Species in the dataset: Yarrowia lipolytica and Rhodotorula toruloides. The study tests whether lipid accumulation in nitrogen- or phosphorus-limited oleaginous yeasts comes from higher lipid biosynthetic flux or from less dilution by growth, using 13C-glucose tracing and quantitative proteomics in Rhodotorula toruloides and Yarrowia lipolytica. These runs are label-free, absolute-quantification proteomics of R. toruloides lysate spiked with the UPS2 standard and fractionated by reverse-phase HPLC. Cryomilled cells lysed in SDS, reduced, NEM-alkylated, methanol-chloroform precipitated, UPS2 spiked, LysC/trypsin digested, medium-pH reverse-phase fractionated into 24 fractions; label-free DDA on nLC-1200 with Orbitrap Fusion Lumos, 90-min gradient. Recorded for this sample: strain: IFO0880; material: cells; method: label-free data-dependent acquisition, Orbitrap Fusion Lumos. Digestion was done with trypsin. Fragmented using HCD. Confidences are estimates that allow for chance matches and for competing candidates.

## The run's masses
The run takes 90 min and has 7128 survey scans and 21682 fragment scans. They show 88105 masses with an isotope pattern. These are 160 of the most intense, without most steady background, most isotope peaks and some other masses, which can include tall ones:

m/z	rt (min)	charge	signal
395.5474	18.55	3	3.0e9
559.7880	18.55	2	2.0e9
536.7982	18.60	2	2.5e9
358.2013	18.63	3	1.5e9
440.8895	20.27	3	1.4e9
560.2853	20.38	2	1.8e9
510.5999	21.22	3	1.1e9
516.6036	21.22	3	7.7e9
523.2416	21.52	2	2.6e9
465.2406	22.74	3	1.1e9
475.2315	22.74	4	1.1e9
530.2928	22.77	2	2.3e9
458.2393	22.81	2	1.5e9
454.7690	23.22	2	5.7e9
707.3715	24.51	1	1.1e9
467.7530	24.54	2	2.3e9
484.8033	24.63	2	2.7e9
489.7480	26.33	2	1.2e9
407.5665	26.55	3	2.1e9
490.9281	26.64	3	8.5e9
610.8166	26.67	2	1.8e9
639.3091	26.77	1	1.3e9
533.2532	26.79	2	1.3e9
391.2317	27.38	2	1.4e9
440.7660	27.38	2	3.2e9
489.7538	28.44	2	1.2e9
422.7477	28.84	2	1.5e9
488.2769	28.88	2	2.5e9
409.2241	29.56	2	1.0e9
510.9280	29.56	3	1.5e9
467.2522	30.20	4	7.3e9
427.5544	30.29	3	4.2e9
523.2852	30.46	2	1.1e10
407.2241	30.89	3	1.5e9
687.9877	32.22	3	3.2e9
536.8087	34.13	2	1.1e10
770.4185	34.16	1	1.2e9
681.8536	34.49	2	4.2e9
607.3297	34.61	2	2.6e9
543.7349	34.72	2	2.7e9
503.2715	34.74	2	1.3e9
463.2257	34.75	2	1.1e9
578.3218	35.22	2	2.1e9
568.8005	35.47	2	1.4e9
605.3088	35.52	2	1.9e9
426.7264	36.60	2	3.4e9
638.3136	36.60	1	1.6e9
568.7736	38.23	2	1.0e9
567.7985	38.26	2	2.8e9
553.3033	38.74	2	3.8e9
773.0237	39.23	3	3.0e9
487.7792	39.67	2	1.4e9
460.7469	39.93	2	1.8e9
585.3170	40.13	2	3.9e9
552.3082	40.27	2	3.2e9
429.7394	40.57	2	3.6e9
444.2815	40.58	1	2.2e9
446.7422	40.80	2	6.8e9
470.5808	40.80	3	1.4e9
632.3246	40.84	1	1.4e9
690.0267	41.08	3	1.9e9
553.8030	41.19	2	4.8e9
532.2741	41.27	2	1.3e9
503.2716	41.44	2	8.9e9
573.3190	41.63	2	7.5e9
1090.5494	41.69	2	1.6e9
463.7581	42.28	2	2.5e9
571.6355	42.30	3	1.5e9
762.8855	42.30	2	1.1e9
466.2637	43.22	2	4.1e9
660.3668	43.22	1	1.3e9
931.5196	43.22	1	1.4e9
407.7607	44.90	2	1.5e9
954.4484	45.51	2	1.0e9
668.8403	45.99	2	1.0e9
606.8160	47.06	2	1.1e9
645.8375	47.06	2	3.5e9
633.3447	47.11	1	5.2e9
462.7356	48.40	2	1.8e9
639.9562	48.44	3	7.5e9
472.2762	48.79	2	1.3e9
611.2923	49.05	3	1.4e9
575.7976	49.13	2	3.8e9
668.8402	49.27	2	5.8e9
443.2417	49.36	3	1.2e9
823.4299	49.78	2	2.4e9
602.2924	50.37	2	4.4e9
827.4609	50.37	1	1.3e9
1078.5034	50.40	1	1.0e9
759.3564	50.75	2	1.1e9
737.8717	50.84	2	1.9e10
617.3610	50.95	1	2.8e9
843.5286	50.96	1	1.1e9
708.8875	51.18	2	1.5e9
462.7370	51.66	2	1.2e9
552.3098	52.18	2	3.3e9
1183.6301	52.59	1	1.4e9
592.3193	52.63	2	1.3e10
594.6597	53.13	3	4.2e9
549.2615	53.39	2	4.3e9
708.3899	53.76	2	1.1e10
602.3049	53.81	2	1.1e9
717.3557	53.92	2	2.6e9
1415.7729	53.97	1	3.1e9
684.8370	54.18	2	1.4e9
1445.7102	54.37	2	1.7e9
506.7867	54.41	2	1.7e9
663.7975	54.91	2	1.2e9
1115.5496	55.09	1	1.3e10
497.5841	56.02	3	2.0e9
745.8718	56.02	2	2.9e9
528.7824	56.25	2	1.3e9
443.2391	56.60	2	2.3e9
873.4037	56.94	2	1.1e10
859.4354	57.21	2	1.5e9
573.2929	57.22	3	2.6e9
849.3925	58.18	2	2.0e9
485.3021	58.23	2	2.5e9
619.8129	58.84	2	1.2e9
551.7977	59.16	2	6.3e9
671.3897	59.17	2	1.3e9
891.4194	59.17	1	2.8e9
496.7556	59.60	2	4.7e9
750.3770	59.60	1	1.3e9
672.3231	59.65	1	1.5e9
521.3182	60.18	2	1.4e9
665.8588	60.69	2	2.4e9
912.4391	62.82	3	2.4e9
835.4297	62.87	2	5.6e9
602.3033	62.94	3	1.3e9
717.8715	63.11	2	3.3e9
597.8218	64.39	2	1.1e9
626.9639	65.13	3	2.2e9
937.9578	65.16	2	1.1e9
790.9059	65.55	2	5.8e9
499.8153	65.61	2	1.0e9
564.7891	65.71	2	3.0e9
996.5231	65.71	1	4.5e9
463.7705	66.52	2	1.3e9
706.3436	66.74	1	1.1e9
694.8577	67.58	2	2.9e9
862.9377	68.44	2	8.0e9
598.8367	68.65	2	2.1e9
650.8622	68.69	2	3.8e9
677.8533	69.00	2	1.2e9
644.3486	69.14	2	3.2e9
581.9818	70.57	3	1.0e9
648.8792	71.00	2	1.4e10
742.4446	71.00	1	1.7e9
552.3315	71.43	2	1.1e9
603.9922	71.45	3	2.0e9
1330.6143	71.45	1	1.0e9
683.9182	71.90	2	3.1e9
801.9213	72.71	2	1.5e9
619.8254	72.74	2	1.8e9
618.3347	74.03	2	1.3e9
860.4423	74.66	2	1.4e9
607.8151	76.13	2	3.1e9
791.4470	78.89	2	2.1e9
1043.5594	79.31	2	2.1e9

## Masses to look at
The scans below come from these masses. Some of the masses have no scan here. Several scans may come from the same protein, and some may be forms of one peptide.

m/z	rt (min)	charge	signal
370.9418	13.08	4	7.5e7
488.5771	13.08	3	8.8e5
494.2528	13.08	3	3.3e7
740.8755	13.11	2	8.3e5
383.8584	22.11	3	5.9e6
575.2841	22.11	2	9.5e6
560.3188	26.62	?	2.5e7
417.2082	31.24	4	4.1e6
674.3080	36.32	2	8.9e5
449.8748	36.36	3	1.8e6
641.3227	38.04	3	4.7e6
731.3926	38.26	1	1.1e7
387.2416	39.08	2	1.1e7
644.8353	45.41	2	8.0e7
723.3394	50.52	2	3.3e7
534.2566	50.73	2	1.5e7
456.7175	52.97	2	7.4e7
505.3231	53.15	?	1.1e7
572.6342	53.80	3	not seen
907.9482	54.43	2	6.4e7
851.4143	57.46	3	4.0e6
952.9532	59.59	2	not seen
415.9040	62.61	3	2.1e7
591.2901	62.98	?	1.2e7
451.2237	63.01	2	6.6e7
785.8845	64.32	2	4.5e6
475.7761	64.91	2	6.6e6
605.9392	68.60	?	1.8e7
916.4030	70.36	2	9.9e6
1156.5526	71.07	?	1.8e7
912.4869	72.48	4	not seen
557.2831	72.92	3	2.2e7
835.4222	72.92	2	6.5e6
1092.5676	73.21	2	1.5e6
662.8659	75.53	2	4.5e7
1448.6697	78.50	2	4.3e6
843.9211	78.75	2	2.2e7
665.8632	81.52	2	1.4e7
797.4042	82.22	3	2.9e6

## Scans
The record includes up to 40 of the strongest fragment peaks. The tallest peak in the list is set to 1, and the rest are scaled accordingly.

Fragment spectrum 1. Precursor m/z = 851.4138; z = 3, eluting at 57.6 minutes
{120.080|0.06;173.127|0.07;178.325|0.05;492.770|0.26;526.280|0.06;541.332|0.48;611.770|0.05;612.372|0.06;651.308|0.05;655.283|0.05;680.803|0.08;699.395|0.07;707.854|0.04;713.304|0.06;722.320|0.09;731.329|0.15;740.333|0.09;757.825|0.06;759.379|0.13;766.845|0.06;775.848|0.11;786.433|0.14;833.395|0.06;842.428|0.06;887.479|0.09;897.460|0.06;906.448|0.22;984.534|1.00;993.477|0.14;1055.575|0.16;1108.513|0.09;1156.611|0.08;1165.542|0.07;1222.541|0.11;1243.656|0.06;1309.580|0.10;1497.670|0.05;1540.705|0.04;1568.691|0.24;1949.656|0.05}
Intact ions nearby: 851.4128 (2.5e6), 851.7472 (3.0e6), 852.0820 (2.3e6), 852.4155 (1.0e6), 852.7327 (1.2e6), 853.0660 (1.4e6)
Ions assigned: 120.080: immonium F, 492.770: y10++, 541.332: y5, 611.770: b12++, 612.372: y6, 655.283: b13++, 699.395: y7, 740.333: b15-H2O++, 759.379: b7, 775.848: b16-H2O++, 786.433: y8, 833.395: b17++, 887.479: y9, 906.448: b8, 984.534: y10, 993.477: b9, 1055.575: y11, 1108.513: b10, 1156.611: y12, 1165.542: b11, 1222.541: b12, 1243.656: y13, 1309.580: b13, 1497.670: b15, 1540.705: a16, 1568.691: b16
Interpretation: RPSLSSMFSN[Deamidated]GGSSTAPTSSAPPSIK, probability 98%
Protein: Phosphoglycolate phosphatase (AAT19DRAFT_12038, A0A2T0AF37)

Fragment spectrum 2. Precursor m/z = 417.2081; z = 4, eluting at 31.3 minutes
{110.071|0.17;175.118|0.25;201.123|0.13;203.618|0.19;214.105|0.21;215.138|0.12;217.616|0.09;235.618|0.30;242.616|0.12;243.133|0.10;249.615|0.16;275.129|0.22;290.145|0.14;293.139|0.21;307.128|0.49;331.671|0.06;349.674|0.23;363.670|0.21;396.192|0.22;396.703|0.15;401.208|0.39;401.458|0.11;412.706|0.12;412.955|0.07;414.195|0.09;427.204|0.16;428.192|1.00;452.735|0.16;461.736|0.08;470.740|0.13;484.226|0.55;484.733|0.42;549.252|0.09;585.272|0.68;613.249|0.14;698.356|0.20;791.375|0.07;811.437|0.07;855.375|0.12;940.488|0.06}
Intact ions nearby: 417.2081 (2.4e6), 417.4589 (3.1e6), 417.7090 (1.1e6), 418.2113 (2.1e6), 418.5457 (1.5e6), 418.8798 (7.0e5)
Ions assigned: 110.071: immonium H, 175.118: y1, 214.105: y3++, 215.138: LT internal, 242.616: y4++, 243.133: IE internal, 249.615: b4++, 290.145: y2, 293.139: y5++, 307.128: b5++, 363.670: b6++, 401.208: precursor-CH4SO++++, 401.458: precursor-CH4SO++++ isotope, 412.706: precursor-H2O++++, 412.955: precursor-NH3++++, 427.204: y3, 428.192: b7++, 461.736: y8-H2O++, 470.740: y8++, 484.226: y4, 484.733: b8++, 549.252: b5-CH4SO, 585.272: y5, 613.249: b5, 698.356: y6, 791.375: b7-CH4SO, 811.437: y7, 855.375: b7, 940.488: y8
Interpretation: RM[Oxidation]GHDIELLTGHDR, probability 99%
Protein: Lincomycin-condensing protein lmbA (FGENESH: predicted gene_12.279, A0A0K3CMQ4)

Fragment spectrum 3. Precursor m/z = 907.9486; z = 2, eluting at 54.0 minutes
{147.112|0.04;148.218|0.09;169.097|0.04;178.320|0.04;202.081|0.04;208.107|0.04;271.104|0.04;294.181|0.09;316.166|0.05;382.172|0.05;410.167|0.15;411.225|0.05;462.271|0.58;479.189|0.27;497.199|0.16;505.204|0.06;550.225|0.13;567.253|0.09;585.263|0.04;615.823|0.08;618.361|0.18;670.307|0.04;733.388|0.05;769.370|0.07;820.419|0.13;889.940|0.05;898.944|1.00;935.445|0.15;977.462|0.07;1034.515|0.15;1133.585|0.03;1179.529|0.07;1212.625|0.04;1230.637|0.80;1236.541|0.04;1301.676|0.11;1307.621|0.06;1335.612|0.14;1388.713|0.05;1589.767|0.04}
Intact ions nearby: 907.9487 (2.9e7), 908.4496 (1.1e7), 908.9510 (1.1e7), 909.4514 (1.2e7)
Ions assigned: 147.112: y1, 169.097: AP internal, 202.081: SN internal, 208.107: b2-H2O, 294.181: y2, 316.166: PAF internal, 410.167: b4-NH3, 411.225: PVVD internal, 462.271: y4, 497.199: b5-NH3, 567.253: b6-H2O, 585.263: b6, 615.823: y12++, 618.361: y6, 733.388: y7, 820.419: y8, 898.944: precursor-H2O++, 935.445: y9, 977.462: b10-H2O, 1034.515: y10, 1133.585: y11, 1179.529: b12-H2O, 1212.625: y12-H2O, 1230.637: y12, 1236.541: b13-H2O, 1301.676: y13, 1335.612: b14-H2O, 1388.713: y14, 1589.767: y16
Interpretation: QPSNSAPVVDSN[Deamidated]GVPAFK, probability 99%
Protein: Hsp70 protein-domain containing protein (FGENESH: predicted gene_3.284, A0A0K3CBG2)

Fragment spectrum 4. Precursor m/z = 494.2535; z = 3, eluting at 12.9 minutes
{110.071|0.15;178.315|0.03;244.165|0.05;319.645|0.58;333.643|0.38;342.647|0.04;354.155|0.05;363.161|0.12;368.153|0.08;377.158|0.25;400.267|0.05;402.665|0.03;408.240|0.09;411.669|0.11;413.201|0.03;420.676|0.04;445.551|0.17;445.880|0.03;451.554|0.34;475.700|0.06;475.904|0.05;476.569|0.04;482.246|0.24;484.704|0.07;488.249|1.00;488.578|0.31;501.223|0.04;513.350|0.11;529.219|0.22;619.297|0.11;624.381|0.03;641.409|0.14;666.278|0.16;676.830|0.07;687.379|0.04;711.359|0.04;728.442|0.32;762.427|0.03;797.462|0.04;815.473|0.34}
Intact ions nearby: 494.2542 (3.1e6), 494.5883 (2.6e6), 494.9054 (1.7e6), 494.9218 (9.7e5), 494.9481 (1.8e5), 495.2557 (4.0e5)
Ions assigned: 110.071: immonium H, 244.165: y2, 333.643: b5++, 368.153: b6-H2O++, 377.158: b6++, 400.267: y3, 408.240: y7++, 411.669: b7-H2O++, 420.676: b7++, 475.700: b8-H2O++, 484.704: b8++, 488.249: precursor-H2O+++, 488.578: precursor-NH3+++, 501.223: a4, 513.350: y4, 529.219: b4, 619.297: b10++, 624.381: y5-NH3, 641.409: y5, 666.278: b5, 728.442: y6, 797.462: y7-H2O, 815.473: y7
Interpretation: RSC[Nethylmaleimide]GHSSQLRPK, probability 99%
Protein: Ubiquitin family-domain containing protein (AAT19DRAFT_10727, A0A2S9ZZK9)

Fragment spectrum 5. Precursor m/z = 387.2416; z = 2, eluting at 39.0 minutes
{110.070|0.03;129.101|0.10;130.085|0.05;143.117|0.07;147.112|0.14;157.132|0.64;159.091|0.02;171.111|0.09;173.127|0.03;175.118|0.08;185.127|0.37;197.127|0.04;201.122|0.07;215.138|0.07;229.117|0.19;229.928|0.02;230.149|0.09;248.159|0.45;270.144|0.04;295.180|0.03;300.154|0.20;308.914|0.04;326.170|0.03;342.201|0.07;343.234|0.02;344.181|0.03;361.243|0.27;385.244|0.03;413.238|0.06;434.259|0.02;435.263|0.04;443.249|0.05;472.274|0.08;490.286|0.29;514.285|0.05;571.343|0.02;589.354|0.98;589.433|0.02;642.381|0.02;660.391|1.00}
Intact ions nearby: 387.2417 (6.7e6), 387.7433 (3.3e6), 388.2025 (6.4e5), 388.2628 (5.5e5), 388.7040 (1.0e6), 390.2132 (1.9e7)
Ions assigned: 129.101: y1-H2O, 130.085: y1-NH3, 143.117: AV-CO internal, 147.112: y1, 157.132: a2, 171.111: AV internal, 185.127: b2, 197.127: IT-H2O internal, 201.122: VE-CO internal, 215.138: IT internal, 229.117: VE internal, 230.149: y2-H2O, 248.159: y2, 295.180: y5++, 300.154: AVE internal, 326.170: EIT-H2O internal, 342.201: VEI internal, 343.234: y3-H2O, 344.181: EIT internal, 361.243: y3, 385.244: a4, 413.238: b4, 443.249: VEIT internal, 472.274: y4-H2O, 490.286: y4, 571.343: y5-H2O, 589.354: y5, 642.381: y6-H2O, 660.391: y6
Interpretation: LAVEITK, probability 98%
Protein: Hsp70 protein-domain containing protein (FGENESH: predicted gene_3.284, A0A0K3CBG2)

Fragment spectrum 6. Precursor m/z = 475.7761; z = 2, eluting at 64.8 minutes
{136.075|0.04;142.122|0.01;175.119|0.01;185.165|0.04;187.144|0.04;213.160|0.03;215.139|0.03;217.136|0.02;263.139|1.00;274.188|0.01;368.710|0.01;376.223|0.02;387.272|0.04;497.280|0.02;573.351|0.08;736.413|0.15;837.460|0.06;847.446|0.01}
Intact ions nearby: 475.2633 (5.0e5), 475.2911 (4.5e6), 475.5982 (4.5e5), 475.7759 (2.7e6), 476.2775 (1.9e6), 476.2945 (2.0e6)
Ions assigned: 136.075: immonium Y, 175.119: y1, 187.144: a2, 215.139: b2, 274.188: y2, 368.710: y5++, 387.272: y3, 573.351: y4, 736.413: y5, 837.460: y6
Interpretation: LTYWLVR, probability 99%
Protein: 25S rRNA adenine-N(1) methyltransferase (FGENESH: predicted gene_2.265, A0A0K3C9M4)

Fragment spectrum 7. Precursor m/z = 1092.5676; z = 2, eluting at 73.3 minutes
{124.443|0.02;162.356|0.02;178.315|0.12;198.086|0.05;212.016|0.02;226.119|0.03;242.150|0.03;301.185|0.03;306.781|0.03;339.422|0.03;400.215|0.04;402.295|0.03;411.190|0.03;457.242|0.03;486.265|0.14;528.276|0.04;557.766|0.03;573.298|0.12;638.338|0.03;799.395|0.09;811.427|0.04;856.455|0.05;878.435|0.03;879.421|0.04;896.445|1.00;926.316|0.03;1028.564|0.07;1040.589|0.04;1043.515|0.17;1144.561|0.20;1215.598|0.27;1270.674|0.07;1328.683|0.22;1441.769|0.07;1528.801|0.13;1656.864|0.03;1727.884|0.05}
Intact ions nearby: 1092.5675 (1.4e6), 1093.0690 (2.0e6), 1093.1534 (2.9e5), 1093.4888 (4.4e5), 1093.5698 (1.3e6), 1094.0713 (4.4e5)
Ions assigned: 198.086: b3-H2O, 242.150: LQ internal, 411.190: PPES internal, 457.242: b5, 486.265: y4, 528.276: b6, 573.298: y5, 799.395: y7, 856.455: b9, 878.435: y8-H2O, 879.421: y8-NH3, 896.445: y8, 1043.515: y9, 1144.561: y10, 1215.598: y11, 1270.674: b13-H2O, 1328.683: y12, 1441.769: y13, 1528.801: y14, 1656.864: y15, 1727.884: y16
Interpretation: GSALQAQSILATFPPESPNQK, probability 99%
Protein: Hsp70 protein-domain containing protein (FGENESH: predicted gene_3.284, A0A0K3CBG2)

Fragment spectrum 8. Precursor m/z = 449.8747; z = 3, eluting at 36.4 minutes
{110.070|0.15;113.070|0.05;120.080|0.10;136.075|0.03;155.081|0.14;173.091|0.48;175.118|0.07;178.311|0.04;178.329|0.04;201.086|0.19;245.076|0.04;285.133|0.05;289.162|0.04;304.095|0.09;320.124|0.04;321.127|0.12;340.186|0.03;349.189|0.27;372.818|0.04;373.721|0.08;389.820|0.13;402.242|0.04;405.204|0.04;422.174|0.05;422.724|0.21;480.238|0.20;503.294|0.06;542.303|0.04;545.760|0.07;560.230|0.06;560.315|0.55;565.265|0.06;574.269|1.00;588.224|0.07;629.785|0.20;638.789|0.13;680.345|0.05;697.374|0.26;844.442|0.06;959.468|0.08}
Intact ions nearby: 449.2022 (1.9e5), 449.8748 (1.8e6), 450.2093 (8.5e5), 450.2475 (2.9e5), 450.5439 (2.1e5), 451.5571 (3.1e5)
Ions assigned: 110.070: immonium H, 120.080: immonium F, 173.091: a2, 175.118: y1, 201.086: b2, 285.133: FH internal, 289.162: y2, 304.095: GMD internal, 340.186: y6-H2O++, 349.189: y6++, 402.242: y3, 422.724: y7++, 480.238: y8++, 503.294: y4, 542.303: y5-H2O, 545.760: y9++, 560.315: y5, 565.265: y10-H2O++, 574.269: y10++, 629.785: y11-H2O++, 638.789: y11++, 680.345: y6-NH3, 697.374: y6, 844.442: y7, 959.468: y8
Interpretation: AEGMDFHGTINR, probability 99%
Protein: Hsp70 protein-domain containing protein (FGENESH: predicted gene_3.284, A0A0K3CBG2)

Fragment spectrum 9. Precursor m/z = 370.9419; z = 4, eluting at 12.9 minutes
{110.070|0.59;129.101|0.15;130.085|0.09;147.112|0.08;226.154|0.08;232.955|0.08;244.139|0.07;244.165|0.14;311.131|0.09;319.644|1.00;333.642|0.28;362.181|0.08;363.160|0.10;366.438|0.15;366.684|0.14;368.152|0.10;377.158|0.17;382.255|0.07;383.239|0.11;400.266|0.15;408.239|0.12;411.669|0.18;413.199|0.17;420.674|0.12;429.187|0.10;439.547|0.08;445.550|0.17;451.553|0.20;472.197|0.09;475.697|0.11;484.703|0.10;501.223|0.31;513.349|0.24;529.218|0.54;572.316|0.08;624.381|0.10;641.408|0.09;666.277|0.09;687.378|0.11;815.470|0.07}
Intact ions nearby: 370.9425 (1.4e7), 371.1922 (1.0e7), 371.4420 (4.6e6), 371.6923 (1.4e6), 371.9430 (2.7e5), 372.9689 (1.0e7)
The same neutral mass as scan 4, at another charge and at about the same time. Shared peaks include that scan's b7++, b8++, y2, y3, y4, y5, y7 and y7++.
Ions assigned: 110.070: immonium H, 129.101: y1-H2O, 130.085: y1-NH3, 147.112: y1, 226.154: y2-H2O, 244.139: b2, 244.165: y2, 333.642: b5++, 366.438: precursor-H2O++++, 366.684: precursor-NH3++++, 368.152: b6-H2O++, 377.158: b6++, 382.255: y3-H2O, 383.239: y3-NH3, 400.266: y3, 408.239: y7++, 411.669: b7-H2O++, 413.199: b10+++, 420.674: b7++, 445.550: b11+++, 472.197: b3, 475.697: b8-H2O++, 484.703: b8++, 501.223: a4, 513.349: y4, 529.218: b4, 624.381: y5-NH3, 641.408: y5, 666.277: b5, 815.470: y7
Interpretation: RSC[Nethylmaleimide]GHSSQLRPK, probability 99%
Protein: Ubiquitin family-domain containing protein (AAT19DRAFT_10727, A0A2S9ZZK9)

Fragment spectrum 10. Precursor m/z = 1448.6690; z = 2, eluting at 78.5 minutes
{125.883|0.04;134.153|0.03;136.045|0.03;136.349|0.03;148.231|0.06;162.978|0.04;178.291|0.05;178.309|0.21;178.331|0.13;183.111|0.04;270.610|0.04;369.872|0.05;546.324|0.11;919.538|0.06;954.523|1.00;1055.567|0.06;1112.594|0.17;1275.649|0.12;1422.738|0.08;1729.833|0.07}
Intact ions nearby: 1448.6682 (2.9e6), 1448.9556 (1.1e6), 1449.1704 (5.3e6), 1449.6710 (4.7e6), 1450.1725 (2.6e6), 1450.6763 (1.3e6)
Ions assigned: 546.324: y5, 954.523: y9, 1055.567: y10, 1112.594: y11, 1275.649: y12, 1422.738: y13, 1729.833: y16
Interpretation: MAIDEGSTTFNSGYFYGTPPDVTANLK, probability 90%
Protein: Myosin 5 (FGENESH: predicted gene_17.57, A0A0K3CQS6)

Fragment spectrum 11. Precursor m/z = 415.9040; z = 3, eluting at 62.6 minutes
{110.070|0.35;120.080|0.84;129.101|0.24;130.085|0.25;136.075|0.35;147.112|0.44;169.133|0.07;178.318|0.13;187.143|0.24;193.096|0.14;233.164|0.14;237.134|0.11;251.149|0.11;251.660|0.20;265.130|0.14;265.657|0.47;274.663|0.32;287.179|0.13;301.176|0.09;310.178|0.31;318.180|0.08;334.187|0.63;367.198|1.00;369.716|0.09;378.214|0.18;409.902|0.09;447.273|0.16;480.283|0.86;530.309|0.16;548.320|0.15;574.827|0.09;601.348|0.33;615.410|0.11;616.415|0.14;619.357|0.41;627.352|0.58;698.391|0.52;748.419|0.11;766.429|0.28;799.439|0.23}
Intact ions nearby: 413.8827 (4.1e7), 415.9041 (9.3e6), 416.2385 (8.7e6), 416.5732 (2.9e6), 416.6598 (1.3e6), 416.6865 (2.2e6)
Ions assigned: 110.070: immonium H, 120.080: immonium F, 129.101: y1-H2O, 130.085: y1-NH3, 136.075: immonium Y, 147.112: y1, 251.149: b2, 265.657: b5-H2O++, 274.663: b5++, 301.176: b6-H2O++, 310.178: y2, 318.180: LFG internal, 367.198: y3, 409.902: precursor-H2O+++, 530.309: b5-H2O, 548.320: b5, 601.348: b6-H2O, 619.357: b6, 627.352: y5, 698.391: y6
Interpretation: HISLPALFGYK, probability 70%; else HISLPAFLGYK, probability 25%
Two adjacent residues could be the other way round.
Protein: Ferric reductase like transmembrane component-domain-containing protein (B0I71DRAFT_24534, A0A1D8NL99, Yarrowia lipolytica), if the peptide is right

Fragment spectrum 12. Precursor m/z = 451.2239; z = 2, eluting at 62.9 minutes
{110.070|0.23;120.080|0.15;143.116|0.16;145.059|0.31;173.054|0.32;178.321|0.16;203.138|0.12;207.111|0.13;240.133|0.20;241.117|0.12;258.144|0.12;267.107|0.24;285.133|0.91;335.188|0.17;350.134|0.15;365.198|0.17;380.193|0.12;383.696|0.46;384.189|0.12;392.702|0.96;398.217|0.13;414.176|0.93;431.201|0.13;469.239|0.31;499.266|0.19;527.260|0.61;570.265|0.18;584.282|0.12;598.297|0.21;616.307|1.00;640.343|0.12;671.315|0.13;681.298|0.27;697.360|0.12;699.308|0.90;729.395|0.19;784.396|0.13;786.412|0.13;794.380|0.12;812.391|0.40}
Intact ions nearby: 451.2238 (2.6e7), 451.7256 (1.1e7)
Ions assigned: 110.070: immonium H, 120.080: immonium F, 145.059: a2, 173.054: b2, 203.138: y2, 258.144: a3, 267.107: HE internal, 285.133: FH internal, 365.198: y6++, 380.193: HEL internal, 398.217: LFH internal, 414.176: FHE internal, 469.239: y4, 527.260: LFHE internal, 570.265: b5, 598.297: y5-H2O, 616.307: y5, 671.315: a6, 681.298: b6-H2O, 699.308: b6, 729.395: y6, 784.396: a7, 786.412: y7, 794.380: b7-H2O, 812.391: b7
Interpretation: DGLFHELA, probability 99%
Protein: Hsp70 protein-domain containing protein (FGENESH: predicted gene_3.284, A0A0K3CBG2)

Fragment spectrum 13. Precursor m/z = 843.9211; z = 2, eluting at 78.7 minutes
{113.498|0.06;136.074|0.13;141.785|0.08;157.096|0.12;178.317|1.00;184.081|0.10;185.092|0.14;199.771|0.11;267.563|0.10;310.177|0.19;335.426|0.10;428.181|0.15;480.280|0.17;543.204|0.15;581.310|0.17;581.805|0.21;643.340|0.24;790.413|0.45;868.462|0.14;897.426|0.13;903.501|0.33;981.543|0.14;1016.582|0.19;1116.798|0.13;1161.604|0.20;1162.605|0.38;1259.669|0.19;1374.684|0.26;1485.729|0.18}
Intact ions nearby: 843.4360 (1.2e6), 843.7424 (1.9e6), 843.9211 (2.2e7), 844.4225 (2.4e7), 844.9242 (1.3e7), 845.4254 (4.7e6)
Ions assigned: none
Interpretation: no reliable match

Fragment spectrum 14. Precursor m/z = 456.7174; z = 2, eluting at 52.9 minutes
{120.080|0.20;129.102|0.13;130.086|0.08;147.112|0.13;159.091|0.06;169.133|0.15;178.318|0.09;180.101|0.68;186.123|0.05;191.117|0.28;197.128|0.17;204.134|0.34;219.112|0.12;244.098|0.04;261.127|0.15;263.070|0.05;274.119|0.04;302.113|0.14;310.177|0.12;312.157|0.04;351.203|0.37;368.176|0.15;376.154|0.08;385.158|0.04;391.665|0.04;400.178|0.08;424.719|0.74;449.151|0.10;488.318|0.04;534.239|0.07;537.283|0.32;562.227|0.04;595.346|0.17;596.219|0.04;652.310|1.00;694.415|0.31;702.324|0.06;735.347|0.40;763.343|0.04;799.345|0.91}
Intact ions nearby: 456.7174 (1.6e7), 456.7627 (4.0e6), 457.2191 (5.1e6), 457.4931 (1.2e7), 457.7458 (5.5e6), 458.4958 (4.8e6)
Ions assigned: 120.080: immonium F, 129.102: y1-H2O, 130.086: y1-NH3, 147.112: y1, 159.091: immonium W, 186.123: y2-H2O, 197.128: b2-CH4SO, 204.134: y2, 261.127: b2, 263.070: M[Oxidation]D internal, 274.119: DW-CO internal, 302.113: DW internal, 312.157: b3-CH4SO, 351.203: y3, 368.176: y6-CH4SO++, 376.154: b3, 391.665: y6-NH3++, 400.178: y6++, 424.719: precursor-CH4SO++, 449.151: M[Oxidation]DW internal, 537.283: y4, 596.219: M[Oxidation]DWF internal, 652.310: y5, 702.324: b6-CH4SO, 735.347: y6-CH4SO, 799.345: y6
Interpretation: LM[Oxidation]DWFGK, probability 99%
Protein: Hsp70 protein-domain containing protein (FGENESH: predicted gene_3.284, A0A0K3CBG2)

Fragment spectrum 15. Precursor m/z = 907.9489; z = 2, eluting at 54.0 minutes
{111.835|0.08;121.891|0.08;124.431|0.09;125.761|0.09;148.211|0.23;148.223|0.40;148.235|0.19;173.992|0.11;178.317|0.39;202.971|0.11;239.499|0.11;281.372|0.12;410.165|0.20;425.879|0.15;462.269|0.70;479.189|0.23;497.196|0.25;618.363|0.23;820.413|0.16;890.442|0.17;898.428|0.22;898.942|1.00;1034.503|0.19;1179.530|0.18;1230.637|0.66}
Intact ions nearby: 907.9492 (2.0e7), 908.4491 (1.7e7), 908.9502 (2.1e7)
Same precursor as scan 3 and at about the same time. Recurring here: that scan's y4, y6, y8, y10 and y12.
Ions assigned: 410.165: b4-NH3, 462.269: y4, 497.196: b5-NH3, 618.363: y6, 820.413: y8, 898.942: precursor-H2O++, 1034.503: y10, 1179.530: b12-H2O, 1230.637: y12
Interpretation: QPSNSAPVVDSN[Deamidated]GVPAFK, probability 90%
Protein: Hsp70 protein-domain containing protein (FGENESH: predicted gene_3.284, A0A0K3CBG2)

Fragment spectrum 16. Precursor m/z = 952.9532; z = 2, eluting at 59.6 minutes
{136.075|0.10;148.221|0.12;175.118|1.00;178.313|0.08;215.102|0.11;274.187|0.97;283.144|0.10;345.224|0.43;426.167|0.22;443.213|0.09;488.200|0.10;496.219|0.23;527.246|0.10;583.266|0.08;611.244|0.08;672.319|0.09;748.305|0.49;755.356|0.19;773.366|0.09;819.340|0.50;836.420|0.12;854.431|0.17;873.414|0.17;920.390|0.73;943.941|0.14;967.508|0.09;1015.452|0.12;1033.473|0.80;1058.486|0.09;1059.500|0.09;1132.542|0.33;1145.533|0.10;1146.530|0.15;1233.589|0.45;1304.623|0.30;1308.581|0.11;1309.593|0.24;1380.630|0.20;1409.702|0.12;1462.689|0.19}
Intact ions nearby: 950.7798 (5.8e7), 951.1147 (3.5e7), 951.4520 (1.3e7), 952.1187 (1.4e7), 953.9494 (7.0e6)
Ions assigned: 175.118: y1, 215.102: b2, 274.187: y2, 345.224: y3, 443.213: b4, 496.219: y4, 583.266: b6-H2O, 611.244: y5, 672.319: b7, 748.305: y6, 755.356: b8-H2O, 773.366: b8, 819.340: y7, 854.431: b9-H2O, 920.390: y8, 943.941: precursor-H2O++, 967.508: b10-H2O, 1015.452: y9-H2O, 1033.473: y9, 1132.542: y10, 1233.589: y11, 1304.623: y12, 1462.689: y14
Interpretation: VDIDGTATVLTAHDC[Trioxidation]AVR, probability 90%
Protein: Hsp70 protein-domain containing protein (FGENESH: predicted gene_3.284, A0A0K3CBG2)

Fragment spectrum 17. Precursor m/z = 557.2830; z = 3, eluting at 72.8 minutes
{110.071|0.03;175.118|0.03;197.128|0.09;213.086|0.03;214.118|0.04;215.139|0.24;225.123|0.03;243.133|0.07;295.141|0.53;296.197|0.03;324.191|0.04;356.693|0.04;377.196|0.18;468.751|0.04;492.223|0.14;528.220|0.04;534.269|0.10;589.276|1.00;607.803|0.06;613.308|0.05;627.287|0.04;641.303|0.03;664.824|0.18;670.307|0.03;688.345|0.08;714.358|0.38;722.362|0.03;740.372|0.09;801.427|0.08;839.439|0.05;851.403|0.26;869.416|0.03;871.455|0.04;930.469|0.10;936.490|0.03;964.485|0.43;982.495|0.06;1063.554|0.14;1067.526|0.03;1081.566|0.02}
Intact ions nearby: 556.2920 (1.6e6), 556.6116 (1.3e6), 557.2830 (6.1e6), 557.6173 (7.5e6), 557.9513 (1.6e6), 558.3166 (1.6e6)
Ions assigned: 110.071: immonium H, 175.118: y1, 197.128: VP internal, 213.086: PD internal, 214.118: VN internal, 215.139: a2, 225.123: b2-H2O, 243.133: b2, 295.141: y5++, 324.191: b3-H2O, 377.196: y3, 492.223: y4, 528.220: NFHE internal, 534.269: y9++, 589.276: y5, 607.803: y10++, 664.824: y11++, 688.345: y6, 714.358: y12++, 722.362: b6-H2O, 740.372: b6, 801.427: y7, 851.403: b7-H2O, 869.416: b7, 930.469: y8, 964.485: b8-H2O, 982.495: b8, 1063.554: b9-H2O, 1067.526: y9, 1081.566: b9
Interpretation: EIVNFHELVPDMAR, probability 99%
Protein: Translation repressor (FGENESH: predicted gene_1.62, A0A0K3CAM2)

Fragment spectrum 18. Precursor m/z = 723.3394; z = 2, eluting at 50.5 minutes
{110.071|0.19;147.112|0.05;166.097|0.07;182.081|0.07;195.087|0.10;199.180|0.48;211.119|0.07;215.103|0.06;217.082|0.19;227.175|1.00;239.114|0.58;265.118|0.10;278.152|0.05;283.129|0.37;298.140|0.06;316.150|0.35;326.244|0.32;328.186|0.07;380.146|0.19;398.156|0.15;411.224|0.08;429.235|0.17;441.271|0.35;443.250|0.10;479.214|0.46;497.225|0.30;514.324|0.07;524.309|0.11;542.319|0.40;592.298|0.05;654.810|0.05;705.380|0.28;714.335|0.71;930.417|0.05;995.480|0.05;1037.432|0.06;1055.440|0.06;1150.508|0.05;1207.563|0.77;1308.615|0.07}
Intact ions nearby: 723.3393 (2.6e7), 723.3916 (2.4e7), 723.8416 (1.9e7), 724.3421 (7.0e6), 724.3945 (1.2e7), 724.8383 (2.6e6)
Ions assigned: 110.071: immonium H, 147.112: y1, 211.119: a2, 239.114: b2, 278.152: y2, 654.810: y11++, 714.335: precursor-H2O++, 995.480: y8, 1037.432: b9-H2O, 1055.440: b9, 1150.508: b10-H2O, 1207.563: y10, 1308.615: y11
Interpretation: HTPDEQAFELMK, probability 99%
Protein: Myosin 5 (FGENESH: predicted gene_17.57, A0A0K3CQS6)

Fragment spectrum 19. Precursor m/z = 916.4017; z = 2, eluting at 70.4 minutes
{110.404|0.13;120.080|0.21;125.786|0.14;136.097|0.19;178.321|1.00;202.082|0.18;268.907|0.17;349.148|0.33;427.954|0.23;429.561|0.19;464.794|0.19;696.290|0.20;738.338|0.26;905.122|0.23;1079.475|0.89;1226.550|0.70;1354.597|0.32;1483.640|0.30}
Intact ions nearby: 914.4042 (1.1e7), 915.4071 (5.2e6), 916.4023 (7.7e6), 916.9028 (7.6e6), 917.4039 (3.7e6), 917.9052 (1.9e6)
Ions assigned: 120.080: immonium F, 202.082: b2, 349.148: b3, 738.338: y6, 1079.475: y8, 1226.550: y9, 1354.597: y10, 1483.640: y11
Interpretation: NSFEQFC[Nethylmaleimide]INYANEK, probability 90%
Protein: Myosin 5 (FGENESH: predicted gene_17.57, A0A0K3CQS6)

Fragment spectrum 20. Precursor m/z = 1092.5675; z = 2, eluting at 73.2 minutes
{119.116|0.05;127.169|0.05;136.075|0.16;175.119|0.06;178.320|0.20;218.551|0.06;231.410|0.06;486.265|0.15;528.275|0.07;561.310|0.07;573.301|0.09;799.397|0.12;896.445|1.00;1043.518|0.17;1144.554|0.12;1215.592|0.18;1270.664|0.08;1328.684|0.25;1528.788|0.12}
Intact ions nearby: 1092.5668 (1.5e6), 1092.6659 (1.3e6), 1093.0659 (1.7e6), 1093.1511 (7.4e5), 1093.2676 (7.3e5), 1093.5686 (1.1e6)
Same precursor as scan 7 and at about the same time. Shared peaks include scan 7's y5, y7, y8, y9, y10, y11, y12 and y14.
Ions assigned: 486.265: y4, 528.275: b6, 573.301: y5, 799.397: y7, 896.445: y8, 1043.518: y9, 1144.554: y10, 1215.592: y11, 1270.664: b13-H2O, 1328.684: y12, 1528.788: y14
Interpretation: GSALQAQSILATFPPESPNQK, probability 99%
Protein: Hsp70 protein-domain containing protein (FGENESH: predicted gene_3.284, A0A0K3CBG2)

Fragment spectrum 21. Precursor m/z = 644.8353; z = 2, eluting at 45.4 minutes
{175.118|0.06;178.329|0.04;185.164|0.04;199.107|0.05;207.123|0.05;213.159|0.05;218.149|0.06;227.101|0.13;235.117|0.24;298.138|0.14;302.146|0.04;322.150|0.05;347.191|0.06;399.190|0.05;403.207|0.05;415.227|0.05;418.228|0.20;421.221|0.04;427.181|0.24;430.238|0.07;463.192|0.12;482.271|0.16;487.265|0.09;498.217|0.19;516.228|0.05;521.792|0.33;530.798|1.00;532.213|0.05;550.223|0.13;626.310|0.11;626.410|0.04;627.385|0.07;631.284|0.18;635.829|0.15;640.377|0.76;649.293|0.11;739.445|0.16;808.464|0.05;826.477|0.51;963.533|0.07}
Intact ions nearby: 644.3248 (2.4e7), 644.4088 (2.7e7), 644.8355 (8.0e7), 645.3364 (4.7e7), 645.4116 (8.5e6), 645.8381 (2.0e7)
Ions assigned: 175.118: y1, 207.123: PH-CO internal, 235.117: PH internal, 298.138: a3, 322.150: PHS internal, 421.221: PHSV internal, 430.238: y4, 463.192: b4, 482.271: y9++, 521.792: y10-H2O++, 530.798: y10++, 532.213: b5-H2O, 550.223: b5, 631.284: b6-H2O, 635.829: precursor-H2O++, 640.377: y6, 649.293: b6, 739.445: y7, 808.464: y8-H2O, 826.477: y8, 963.533: y9
Interpretation: [Acetyl]-ADPHSVPLPASR, probability 99%
Protein: Phosphoglycolate phosphatase (AAT19DRAFT_12038, A0A2T0AF37)

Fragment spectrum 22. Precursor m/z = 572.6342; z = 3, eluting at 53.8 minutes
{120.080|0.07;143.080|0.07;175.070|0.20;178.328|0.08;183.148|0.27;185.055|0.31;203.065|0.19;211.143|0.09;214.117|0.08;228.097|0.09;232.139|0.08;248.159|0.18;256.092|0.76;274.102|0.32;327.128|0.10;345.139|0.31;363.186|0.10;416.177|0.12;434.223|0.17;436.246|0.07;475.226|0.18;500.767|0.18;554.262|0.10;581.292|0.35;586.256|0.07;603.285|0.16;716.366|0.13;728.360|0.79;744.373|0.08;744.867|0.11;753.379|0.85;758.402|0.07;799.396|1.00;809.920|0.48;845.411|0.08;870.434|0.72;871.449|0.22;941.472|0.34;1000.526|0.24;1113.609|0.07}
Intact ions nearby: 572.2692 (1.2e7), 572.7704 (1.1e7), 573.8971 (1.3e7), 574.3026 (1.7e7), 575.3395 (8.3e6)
Ions assigned: 183.148: a2, 211.143: b2, 232.139: y2, 436.246: b7++, 475.226: y4, 500.767: b8++, 586.256: y5-NH3, 603.285: y5, 716.366: y6, 744.373: y12-H2O++, 744.867: y12-NH3++, 753.379: y12++, 758.402: b6, 809.920: y13++, 845.411: y7, 941.472: y8-NH3, 1000.526: b8, 1113.609: b9
Interpretation: PIYRPMLELQNEGR, probability 99%
Protein: Translation repressor (FGENESH: predicted gene_1.62, A0A0K3CAM2)

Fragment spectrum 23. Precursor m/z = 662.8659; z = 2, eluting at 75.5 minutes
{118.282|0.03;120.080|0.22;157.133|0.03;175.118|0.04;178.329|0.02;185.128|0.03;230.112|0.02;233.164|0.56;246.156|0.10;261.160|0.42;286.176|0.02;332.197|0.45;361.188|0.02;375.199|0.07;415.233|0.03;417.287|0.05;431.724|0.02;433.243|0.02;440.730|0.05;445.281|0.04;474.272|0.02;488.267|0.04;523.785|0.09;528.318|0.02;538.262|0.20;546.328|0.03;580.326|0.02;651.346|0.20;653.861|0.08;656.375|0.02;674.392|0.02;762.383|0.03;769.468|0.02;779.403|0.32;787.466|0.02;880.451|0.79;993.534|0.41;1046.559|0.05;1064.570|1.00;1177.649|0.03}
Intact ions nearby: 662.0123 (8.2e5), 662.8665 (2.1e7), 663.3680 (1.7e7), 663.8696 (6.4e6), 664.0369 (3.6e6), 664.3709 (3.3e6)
Ions assigned: 120.080: immonium F, 157.133: LA-CO internal, 175.118: y1, 185.128: LA internal, 230.112: TQ internal, 233.164: a2, 246.156: y2, 261.160: b2, 286.176: ALT internal, 332.197: b3, 375.199: y3, 417.287: a4, 431.724: y7-H2O++, 440.730: y7++, 445.281: b4, 488.267: y8-H2O++, 523.785: y9-H2O++, 528.318: b5-H2O, 538.262: y4, 546.328: b5, 580.326: y10-H2O++, 651.346: y5, 653.861: precursor-H2O++, 656.375: b6-H2O, 674.392: b6, 762.383: y6-NH3, 779.403: y6, 787.466: b7, 880.451: y7, 993.534: y8, 1046.559: y9-H2O, 1064.570: y9, 1177.649: y10
Interpretation: FLALTQLYEAR, probability 99%
Protein: ABC-2 type transporter-domain containing protein (AAT19DRAFT_14911, A0A2T0A989)

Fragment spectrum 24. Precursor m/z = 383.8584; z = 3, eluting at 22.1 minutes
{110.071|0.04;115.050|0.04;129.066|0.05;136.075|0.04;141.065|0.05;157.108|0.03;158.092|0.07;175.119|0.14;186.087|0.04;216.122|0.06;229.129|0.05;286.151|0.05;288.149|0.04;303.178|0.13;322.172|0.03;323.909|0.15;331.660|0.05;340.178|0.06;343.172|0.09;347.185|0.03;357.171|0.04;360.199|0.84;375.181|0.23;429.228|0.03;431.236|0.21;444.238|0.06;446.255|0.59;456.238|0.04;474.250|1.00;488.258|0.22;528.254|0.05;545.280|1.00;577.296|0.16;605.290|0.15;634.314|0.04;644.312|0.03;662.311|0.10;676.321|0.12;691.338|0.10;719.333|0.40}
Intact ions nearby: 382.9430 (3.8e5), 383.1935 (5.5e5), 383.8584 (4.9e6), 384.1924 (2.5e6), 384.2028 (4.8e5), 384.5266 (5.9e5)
Ions assigned: 115.050: GG internal, 129.066: GA internal, 157.108: y1-H2O, 158.092: y1-NH3, 175.119: y1, 186.087: GGA internal, 216.122: y5++, 229.129: y2-NH3, 286.151: y3-NH3, 288.149: b2, 303.178: y3, 331.660: b6++, 343.172: y4-NH3, 347.185: a3, 357.171: b3-H2O, 360.199: y4, 375.181: b3, 431.236: y5, 446.255: a4, 456.238: b4-H2O, 474.250: b4, 488.258: y6, 528.254: y7-NH3, 545.280: y7, 577.296: a5, 605.290: b5, 634.314: a6, 662.311: b6, 676.321: y8, 691.338: a7, 719.333: b7
Interpretation: RMSVMGGAGGAR, probability 99%
Protein: Myosin 5 (FGENESH: predicted gene_17.57, A0A0K3CQS6)

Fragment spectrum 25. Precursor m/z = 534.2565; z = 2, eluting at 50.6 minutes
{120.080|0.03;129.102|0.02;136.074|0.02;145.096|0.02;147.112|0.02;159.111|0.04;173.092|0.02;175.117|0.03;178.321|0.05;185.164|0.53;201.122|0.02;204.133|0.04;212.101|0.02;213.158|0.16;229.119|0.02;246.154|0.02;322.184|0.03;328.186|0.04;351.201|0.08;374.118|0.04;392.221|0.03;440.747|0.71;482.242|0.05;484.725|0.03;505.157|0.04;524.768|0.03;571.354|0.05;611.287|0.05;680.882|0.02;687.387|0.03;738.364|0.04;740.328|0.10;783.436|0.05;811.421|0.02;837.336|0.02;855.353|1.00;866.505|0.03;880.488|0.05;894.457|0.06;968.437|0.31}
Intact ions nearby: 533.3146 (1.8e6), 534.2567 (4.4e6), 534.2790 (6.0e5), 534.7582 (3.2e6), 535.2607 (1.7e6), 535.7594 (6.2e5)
Ions assigned: 120.080: immonium F, 129.102: y1-H2O, 147.112: y1, 185.164: a2, 201.122: LD-CO internal, 204.133: y2, 213.158: b2, 229.119: LD internal, 328.186: b3, 351.201: y3, 374.118: DEE internal, 482.242: y4, 484.725: y8++, 505.157: DEEM internal, 611.287: y5, 740.328: y6, 837.336: y7-H2O, 855.353: y7, 968.437: y8
Interpretation: VLDEEMFGK, probability 99%
Protein: FGENESH: predicted gene_8.410 protein (FGENESH: predicted gene_8.410, A0A0K3CG45)

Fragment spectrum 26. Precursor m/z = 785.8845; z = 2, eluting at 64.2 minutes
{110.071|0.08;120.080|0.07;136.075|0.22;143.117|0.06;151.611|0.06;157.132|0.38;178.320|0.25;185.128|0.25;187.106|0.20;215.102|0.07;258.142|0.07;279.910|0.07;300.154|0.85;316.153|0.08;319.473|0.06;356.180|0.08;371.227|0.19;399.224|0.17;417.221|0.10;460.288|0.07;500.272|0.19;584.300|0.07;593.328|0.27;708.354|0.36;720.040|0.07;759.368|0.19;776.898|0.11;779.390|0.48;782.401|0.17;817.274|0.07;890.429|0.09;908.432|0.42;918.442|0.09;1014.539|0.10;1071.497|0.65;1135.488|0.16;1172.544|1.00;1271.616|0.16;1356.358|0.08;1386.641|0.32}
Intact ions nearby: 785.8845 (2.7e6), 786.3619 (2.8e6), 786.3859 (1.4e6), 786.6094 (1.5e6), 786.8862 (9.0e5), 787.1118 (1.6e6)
Ions assigned: 120.080: immonium F, 136.075: immonium Y, 157.132: a2, 185.128: b2, 187.106: DV-CO internal, 215.102: DV internal, 258.142: y2-H2O, 300.154: b3, 371.227: y3-H2O, 399.224: b4, 500.272: b5, 593.328: y5, 708.354: y6, 779.390: y7, 890.429: y8-H2O, 908.432: y8, 1071.497: y9, 1172.544: y10, 1271.616: y11, 1386.641: y12
Interpretation: ALDVTYEADGFLEK, probability 99%
Protein: Myosin 5 (FGENESH: predicted gene_17.57, A0A0K3CQS6)

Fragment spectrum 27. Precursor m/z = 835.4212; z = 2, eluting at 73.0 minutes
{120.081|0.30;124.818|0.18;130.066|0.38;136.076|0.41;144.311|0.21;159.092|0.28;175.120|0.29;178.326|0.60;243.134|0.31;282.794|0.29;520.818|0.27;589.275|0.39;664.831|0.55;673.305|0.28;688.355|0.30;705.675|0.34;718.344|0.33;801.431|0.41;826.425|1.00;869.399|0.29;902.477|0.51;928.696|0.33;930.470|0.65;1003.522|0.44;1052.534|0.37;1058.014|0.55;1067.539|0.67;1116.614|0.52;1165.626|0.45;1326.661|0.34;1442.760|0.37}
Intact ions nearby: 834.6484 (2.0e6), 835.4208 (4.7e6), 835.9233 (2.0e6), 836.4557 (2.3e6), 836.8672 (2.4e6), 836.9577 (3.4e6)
The same neutral mass as scan 17, in a different charge state and at about the same time. The peaks in common include scan 17's b7, y1, y5, y6, y7, y8, y9 and y11++.
Ions assigned: 120.081: immonium F, 175.120: y1, 243.134: b2, 589.275: y5, 664.831: y11++, 688.355: y6, 801.431: y7, 826.425: precursor-H2O++, 869.399: b7, 930.470: y8, 1067.539: y9
Interpretation: EIVNFHELVPDMAR, probability 99%
Protein: Translation repressor (FGENESH: predicted gene_1.62, A0A0K3CAM2)

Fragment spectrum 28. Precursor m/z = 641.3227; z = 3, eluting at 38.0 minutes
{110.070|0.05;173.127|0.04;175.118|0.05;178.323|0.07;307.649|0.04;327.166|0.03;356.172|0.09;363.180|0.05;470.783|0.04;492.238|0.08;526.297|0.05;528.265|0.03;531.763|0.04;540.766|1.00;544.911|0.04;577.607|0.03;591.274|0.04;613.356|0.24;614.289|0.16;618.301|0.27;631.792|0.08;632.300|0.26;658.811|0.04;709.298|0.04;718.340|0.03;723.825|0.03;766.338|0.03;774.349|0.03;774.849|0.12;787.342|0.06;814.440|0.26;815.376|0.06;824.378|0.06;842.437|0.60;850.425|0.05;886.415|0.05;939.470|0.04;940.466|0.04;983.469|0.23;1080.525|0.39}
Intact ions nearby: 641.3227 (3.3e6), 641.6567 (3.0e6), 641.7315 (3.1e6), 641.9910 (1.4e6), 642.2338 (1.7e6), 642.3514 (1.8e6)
Ions assigned: 110.070: immonium H, 175.118: y1, 307.649: b6-H2O++, 356.172: b7-H2O++, 363.180: y3, 492.238: y9++, 531.763: y10-H2O++, 540.766: y10++, 614.289: b6-H2O, 632.300: b6, 787.342: y7, 814.440: a8, 824.378: y16-NH3++, 842.437: b8, 886.415: y8, 983.469: y9, 1080.525: y10
Interpretation: RTDSATPIPPVTHADGMR, probability 90%
Protein: Uncharacterized protein (AAT19DRAFT_15753, A0A2T0A4V2)

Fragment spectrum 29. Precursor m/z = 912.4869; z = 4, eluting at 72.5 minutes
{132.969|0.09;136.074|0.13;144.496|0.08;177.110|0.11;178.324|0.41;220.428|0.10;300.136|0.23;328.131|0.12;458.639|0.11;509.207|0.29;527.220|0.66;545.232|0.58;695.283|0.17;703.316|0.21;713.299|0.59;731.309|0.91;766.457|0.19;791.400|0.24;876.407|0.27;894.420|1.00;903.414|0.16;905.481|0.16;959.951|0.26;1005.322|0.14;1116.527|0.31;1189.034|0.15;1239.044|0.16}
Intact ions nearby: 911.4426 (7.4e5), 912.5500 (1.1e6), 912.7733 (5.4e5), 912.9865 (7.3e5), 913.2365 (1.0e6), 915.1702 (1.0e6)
Ions assigned: none
Interpretation: unknown

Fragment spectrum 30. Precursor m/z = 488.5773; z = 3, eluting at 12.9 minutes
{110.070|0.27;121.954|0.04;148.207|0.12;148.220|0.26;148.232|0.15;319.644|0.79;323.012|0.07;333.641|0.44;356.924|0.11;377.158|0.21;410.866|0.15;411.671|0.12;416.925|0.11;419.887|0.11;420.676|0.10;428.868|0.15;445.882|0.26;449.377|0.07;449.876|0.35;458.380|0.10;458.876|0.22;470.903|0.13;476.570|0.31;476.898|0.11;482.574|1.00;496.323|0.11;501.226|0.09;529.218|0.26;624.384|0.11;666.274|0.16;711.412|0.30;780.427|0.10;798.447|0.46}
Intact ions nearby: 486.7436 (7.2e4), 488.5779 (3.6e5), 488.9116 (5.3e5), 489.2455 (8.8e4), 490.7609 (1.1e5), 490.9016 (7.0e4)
Ions assigned: 110.070: immonium H, 333.641: b5++, 377.158: b6++, 411.671: b7-H2O++, 420.676: b7++, 482.574: precursor-H2O+++, 496.323: y4-NH3, 501.226: a4, 529.218: b4, 624.384: y5, 666.274: b5, 711.412: y6, 780.427: y7-H2O, 798.447: y7
Interpretation: RSC[Nethylmaleimide]GHSSQ[Ammonia-loss]LRPK, probability 30%
Protein: Ubiquitin family-domain containing protein (AAT19DRAFT_10727, A0A2S9ZZK9), if the peptide is right

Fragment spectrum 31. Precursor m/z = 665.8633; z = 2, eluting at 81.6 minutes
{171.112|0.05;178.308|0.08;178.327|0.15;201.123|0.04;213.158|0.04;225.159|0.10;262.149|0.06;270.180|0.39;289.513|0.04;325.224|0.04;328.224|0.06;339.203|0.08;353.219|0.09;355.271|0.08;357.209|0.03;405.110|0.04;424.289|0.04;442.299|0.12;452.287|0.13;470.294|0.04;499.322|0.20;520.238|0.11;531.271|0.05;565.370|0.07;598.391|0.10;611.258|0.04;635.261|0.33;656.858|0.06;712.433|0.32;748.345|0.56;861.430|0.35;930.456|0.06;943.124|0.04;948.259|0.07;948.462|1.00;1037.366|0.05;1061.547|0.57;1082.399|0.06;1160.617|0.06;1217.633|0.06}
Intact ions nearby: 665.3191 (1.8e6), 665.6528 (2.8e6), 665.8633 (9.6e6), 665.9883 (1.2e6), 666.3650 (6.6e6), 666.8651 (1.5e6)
Ions assigned: 171.112: b2, 201.123: LS internal, 213.158: VL internal, 262.149: y2, 270.180: b3, 442.299: a5, 452.287: b5-H2O, 470.294: b5, 520.238: y4, 531.271: y9++, 565.370: b6-H2O, 635.261: y5, 656.858: precursor-H2O++, 748.345: y6, 861.430: y7, 930.456: y8-H2O, 948.462: y8, 1061.547: y9, 1160.617: y10, 1217.633: y11
Interpretation: LGVLSLLDEESR, probability 99%
Protein: Myosin 5 (FGENESH: predicted gene_17.57, A0A0K3CQS6)

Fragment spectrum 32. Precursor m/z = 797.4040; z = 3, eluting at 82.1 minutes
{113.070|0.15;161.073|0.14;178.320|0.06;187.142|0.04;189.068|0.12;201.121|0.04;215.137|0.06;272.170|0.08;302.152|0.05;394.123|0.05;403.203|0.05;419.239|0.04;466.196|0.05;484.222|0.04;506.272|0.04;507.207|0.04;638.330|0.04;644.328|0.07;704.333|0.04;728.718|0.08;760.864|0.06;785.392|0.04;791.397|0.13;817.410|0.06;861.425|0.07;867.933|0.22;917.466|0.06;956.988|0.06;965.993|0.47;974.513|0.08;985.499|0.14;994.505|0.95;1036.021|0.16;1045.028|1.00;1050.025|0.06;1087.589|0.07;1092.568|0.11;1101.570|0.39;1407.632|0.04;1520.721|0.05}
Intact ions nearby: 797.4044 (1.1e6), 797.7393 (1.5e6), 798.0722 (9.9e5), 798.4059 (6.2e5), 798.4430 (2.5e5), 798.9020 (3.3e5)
Ions assigned: none
Interpretation: unknown

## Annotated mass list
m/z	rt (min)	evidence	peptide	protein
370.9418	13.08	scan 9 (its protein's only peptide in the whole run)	RSC[Nethylmaleimide]GHSSQLRPK	Ubiquitin family-domain containing protein (A0A2S9ZZK9) (rests on one peptide)
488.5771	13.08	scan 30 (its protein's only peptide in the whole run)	RSC[Nethylmaleimide]GHSSQ[Ammonia-loss]LRPK (only a guess)	Ubiquitin family-domain containing protein (A0A2S9ZZK9), if the peptide is right (rests on one peptide)
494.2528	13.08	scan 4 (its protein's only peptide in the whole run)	RSC[Nethylmaleimide]GHSSQLRPK	Ubiquitin family-domain containing protein (A0A2S9ZZK9) (rests on one peptide)
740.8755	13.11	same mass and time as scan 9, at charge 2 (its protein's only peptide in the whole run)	RSC[Nethylmaleimide]GHSSQLRPK	Ubiquitin family-domain containing protein (A0A2S9ZZK9) (rests on one peptide)
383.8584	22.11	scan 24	RMSVMGGAGGAR	Myosin 5 (A0A0K3CQS6)
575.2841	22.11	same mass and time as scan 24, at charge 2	RMSVMGGAGGAR	Myosin 5 (A0A0K3CQS6)
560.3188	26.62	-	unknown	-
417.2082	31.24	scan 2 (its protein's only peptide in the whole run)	RM[Oxidation]GHDIELLTGHDR	Lincomycin-condensing protein lmbA (A0A0K3CMQ4) (rests on one peptide)
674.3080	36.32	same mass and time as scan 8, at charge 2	AEGMDFHGTINR	Hsp70 protein-domain containing protein (A0A0K3CBG2)
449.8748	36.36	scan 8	AEGMDFHGTINR	Hsp70 protein-domain containing protein (A0A0K3CBG2)
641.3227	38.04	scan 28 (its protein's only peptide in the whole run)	RTDSATPIPPVTHADGMR	Uncharacterized protein (A0A2T0A4V2) (rests on one peptide)
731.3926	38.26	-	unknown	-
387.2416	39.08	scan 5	LAVEITK	Hsp70 protein-domain containing protein (A0A0K3CBG2)
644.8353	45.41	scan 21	[Acetyl]-ADPHSVPLPASR	Phosphoglycolate phosphatase (A0A2T0AF37)
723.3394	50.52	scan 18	HTPDEQAFELMK	Myosin 5 (A0A0K3CQS6)
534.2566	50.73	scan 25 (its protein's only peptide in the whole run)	VLDEEMFGK	FGENESH: predicted gene_8.410 protein (A0A0K3CG45) (rests on one peptide)
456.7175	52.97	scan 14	LM[Oxidation]DWFGK	Hsp70 protein-domain containing protein (A0A0K3CBG2)
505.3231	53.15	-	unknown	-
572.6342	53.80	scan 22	PIYRPMLELQNEGR	Translation repressor (A0A0K3CAM2)
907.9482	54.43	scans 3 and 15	QPSNSAPVVDSN[Deamidated]GVPAFK	Hsp70 protein-domain containing protein (A0A0K3CBG2)
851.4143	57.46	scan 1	RPSLSSMFSN[Deamidated]GGSSTAPTSSAPPSIK	Phosphoglycolate phosphatase (A0A2T0AF37)
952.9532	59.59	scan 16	VDIDGTATVLTAHDC[Trioxidation]AVR	Hsp70 protein-domain containing protein (A0A0K3CBG2)
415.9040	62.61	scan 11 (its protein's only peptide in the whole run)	HISLPALFGYK (uncertain)	Ferric reductase like transmembrane component-domain-containing protein (A0A1D8NL99), if the peptide is right (rests on one peptide)
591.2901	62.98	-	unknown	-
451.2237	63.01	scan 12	DGLFHELA	Hsp70 protein-domain containing protein (A0A0K3CBG2)
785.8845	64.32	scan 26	ALDVTYEADGFLEK	Myosin 5 (A0A0K3CQS6)
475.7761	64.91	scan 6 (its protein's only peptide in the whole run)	LTYWLVR	25S rRNA adenine-N(1) methyltransferase (A0A0K3C9M4) (rests on one peptide)
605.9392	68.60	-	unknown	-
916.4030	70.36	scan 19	NSFEQFC[Nethylmaleimide]INYANEK	Myosin 5 (A0A0K3CQS6)
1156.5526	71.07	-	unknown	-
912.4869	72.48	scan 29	unknown	-
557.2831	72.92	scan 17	EIVNFHELVPDMAR	Translation repressor (A0A0K3CAM2)
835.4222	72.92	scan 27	EIVNFHELVPDMAR	Translation repressor (A0A0K3CAM2)
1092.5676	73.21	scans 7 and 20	GSALQAQSILATFPPESPNQK	Hsp70 protein-domain containing protein (A0A0K3CBG2)
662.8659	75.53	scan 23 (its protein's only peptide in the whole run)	FLALTQLYEAR	ABC-2 type transporter-domain containing protein (A0A2T0A989) (rests on one peptide)
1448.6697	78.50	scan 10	MAIDEGSTTFNSGYFYGTPPDVTANLK	Myosin 5 (A0A0K3CQS6)
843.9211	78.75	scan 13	unknown	-
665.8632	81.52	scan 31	LGVLSLLDEESR	Myosin 5 (A0A0K3CQS6)
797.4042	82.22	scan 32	unknown	-

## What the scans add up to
- Scans 1 and 21: 2 peptides of Phosphoglycolate phosphatase (AAT19DRAFT_12038, A0A2T0AF37). These scans cover residues 2-13 and 529-554 of its 560 residues.
- Scans 3, 5, 7, 8, 12, 14, 15, 16 and 20: 7 peptides of Hsp70 protein-domain containing protein (FGENESH: predicted gene_3.284, A0A0K3CBG2). These scans cover residues 128-163, 262-269, 285-291, 314-320, 337-348 and 422-442 of its 627 residues.
- Scans 10, 18, 19, 24, 26 and 31: 6 peptides of Myosin 5 (FGENESH: predicted gene_17.57, A0A0K3CQS6). These scans cover residues 535-548, 591-602, 645-658, 714-725 and 1754-1792 of its 2058 residues.
- Scans 17, 22 and 27: 2 peptides of Translation repressor (FGENESH: predicted gene_1.62, A0A0K3CAM2). These scans cover residues 206-219 and 277-290 of its 1271 residues.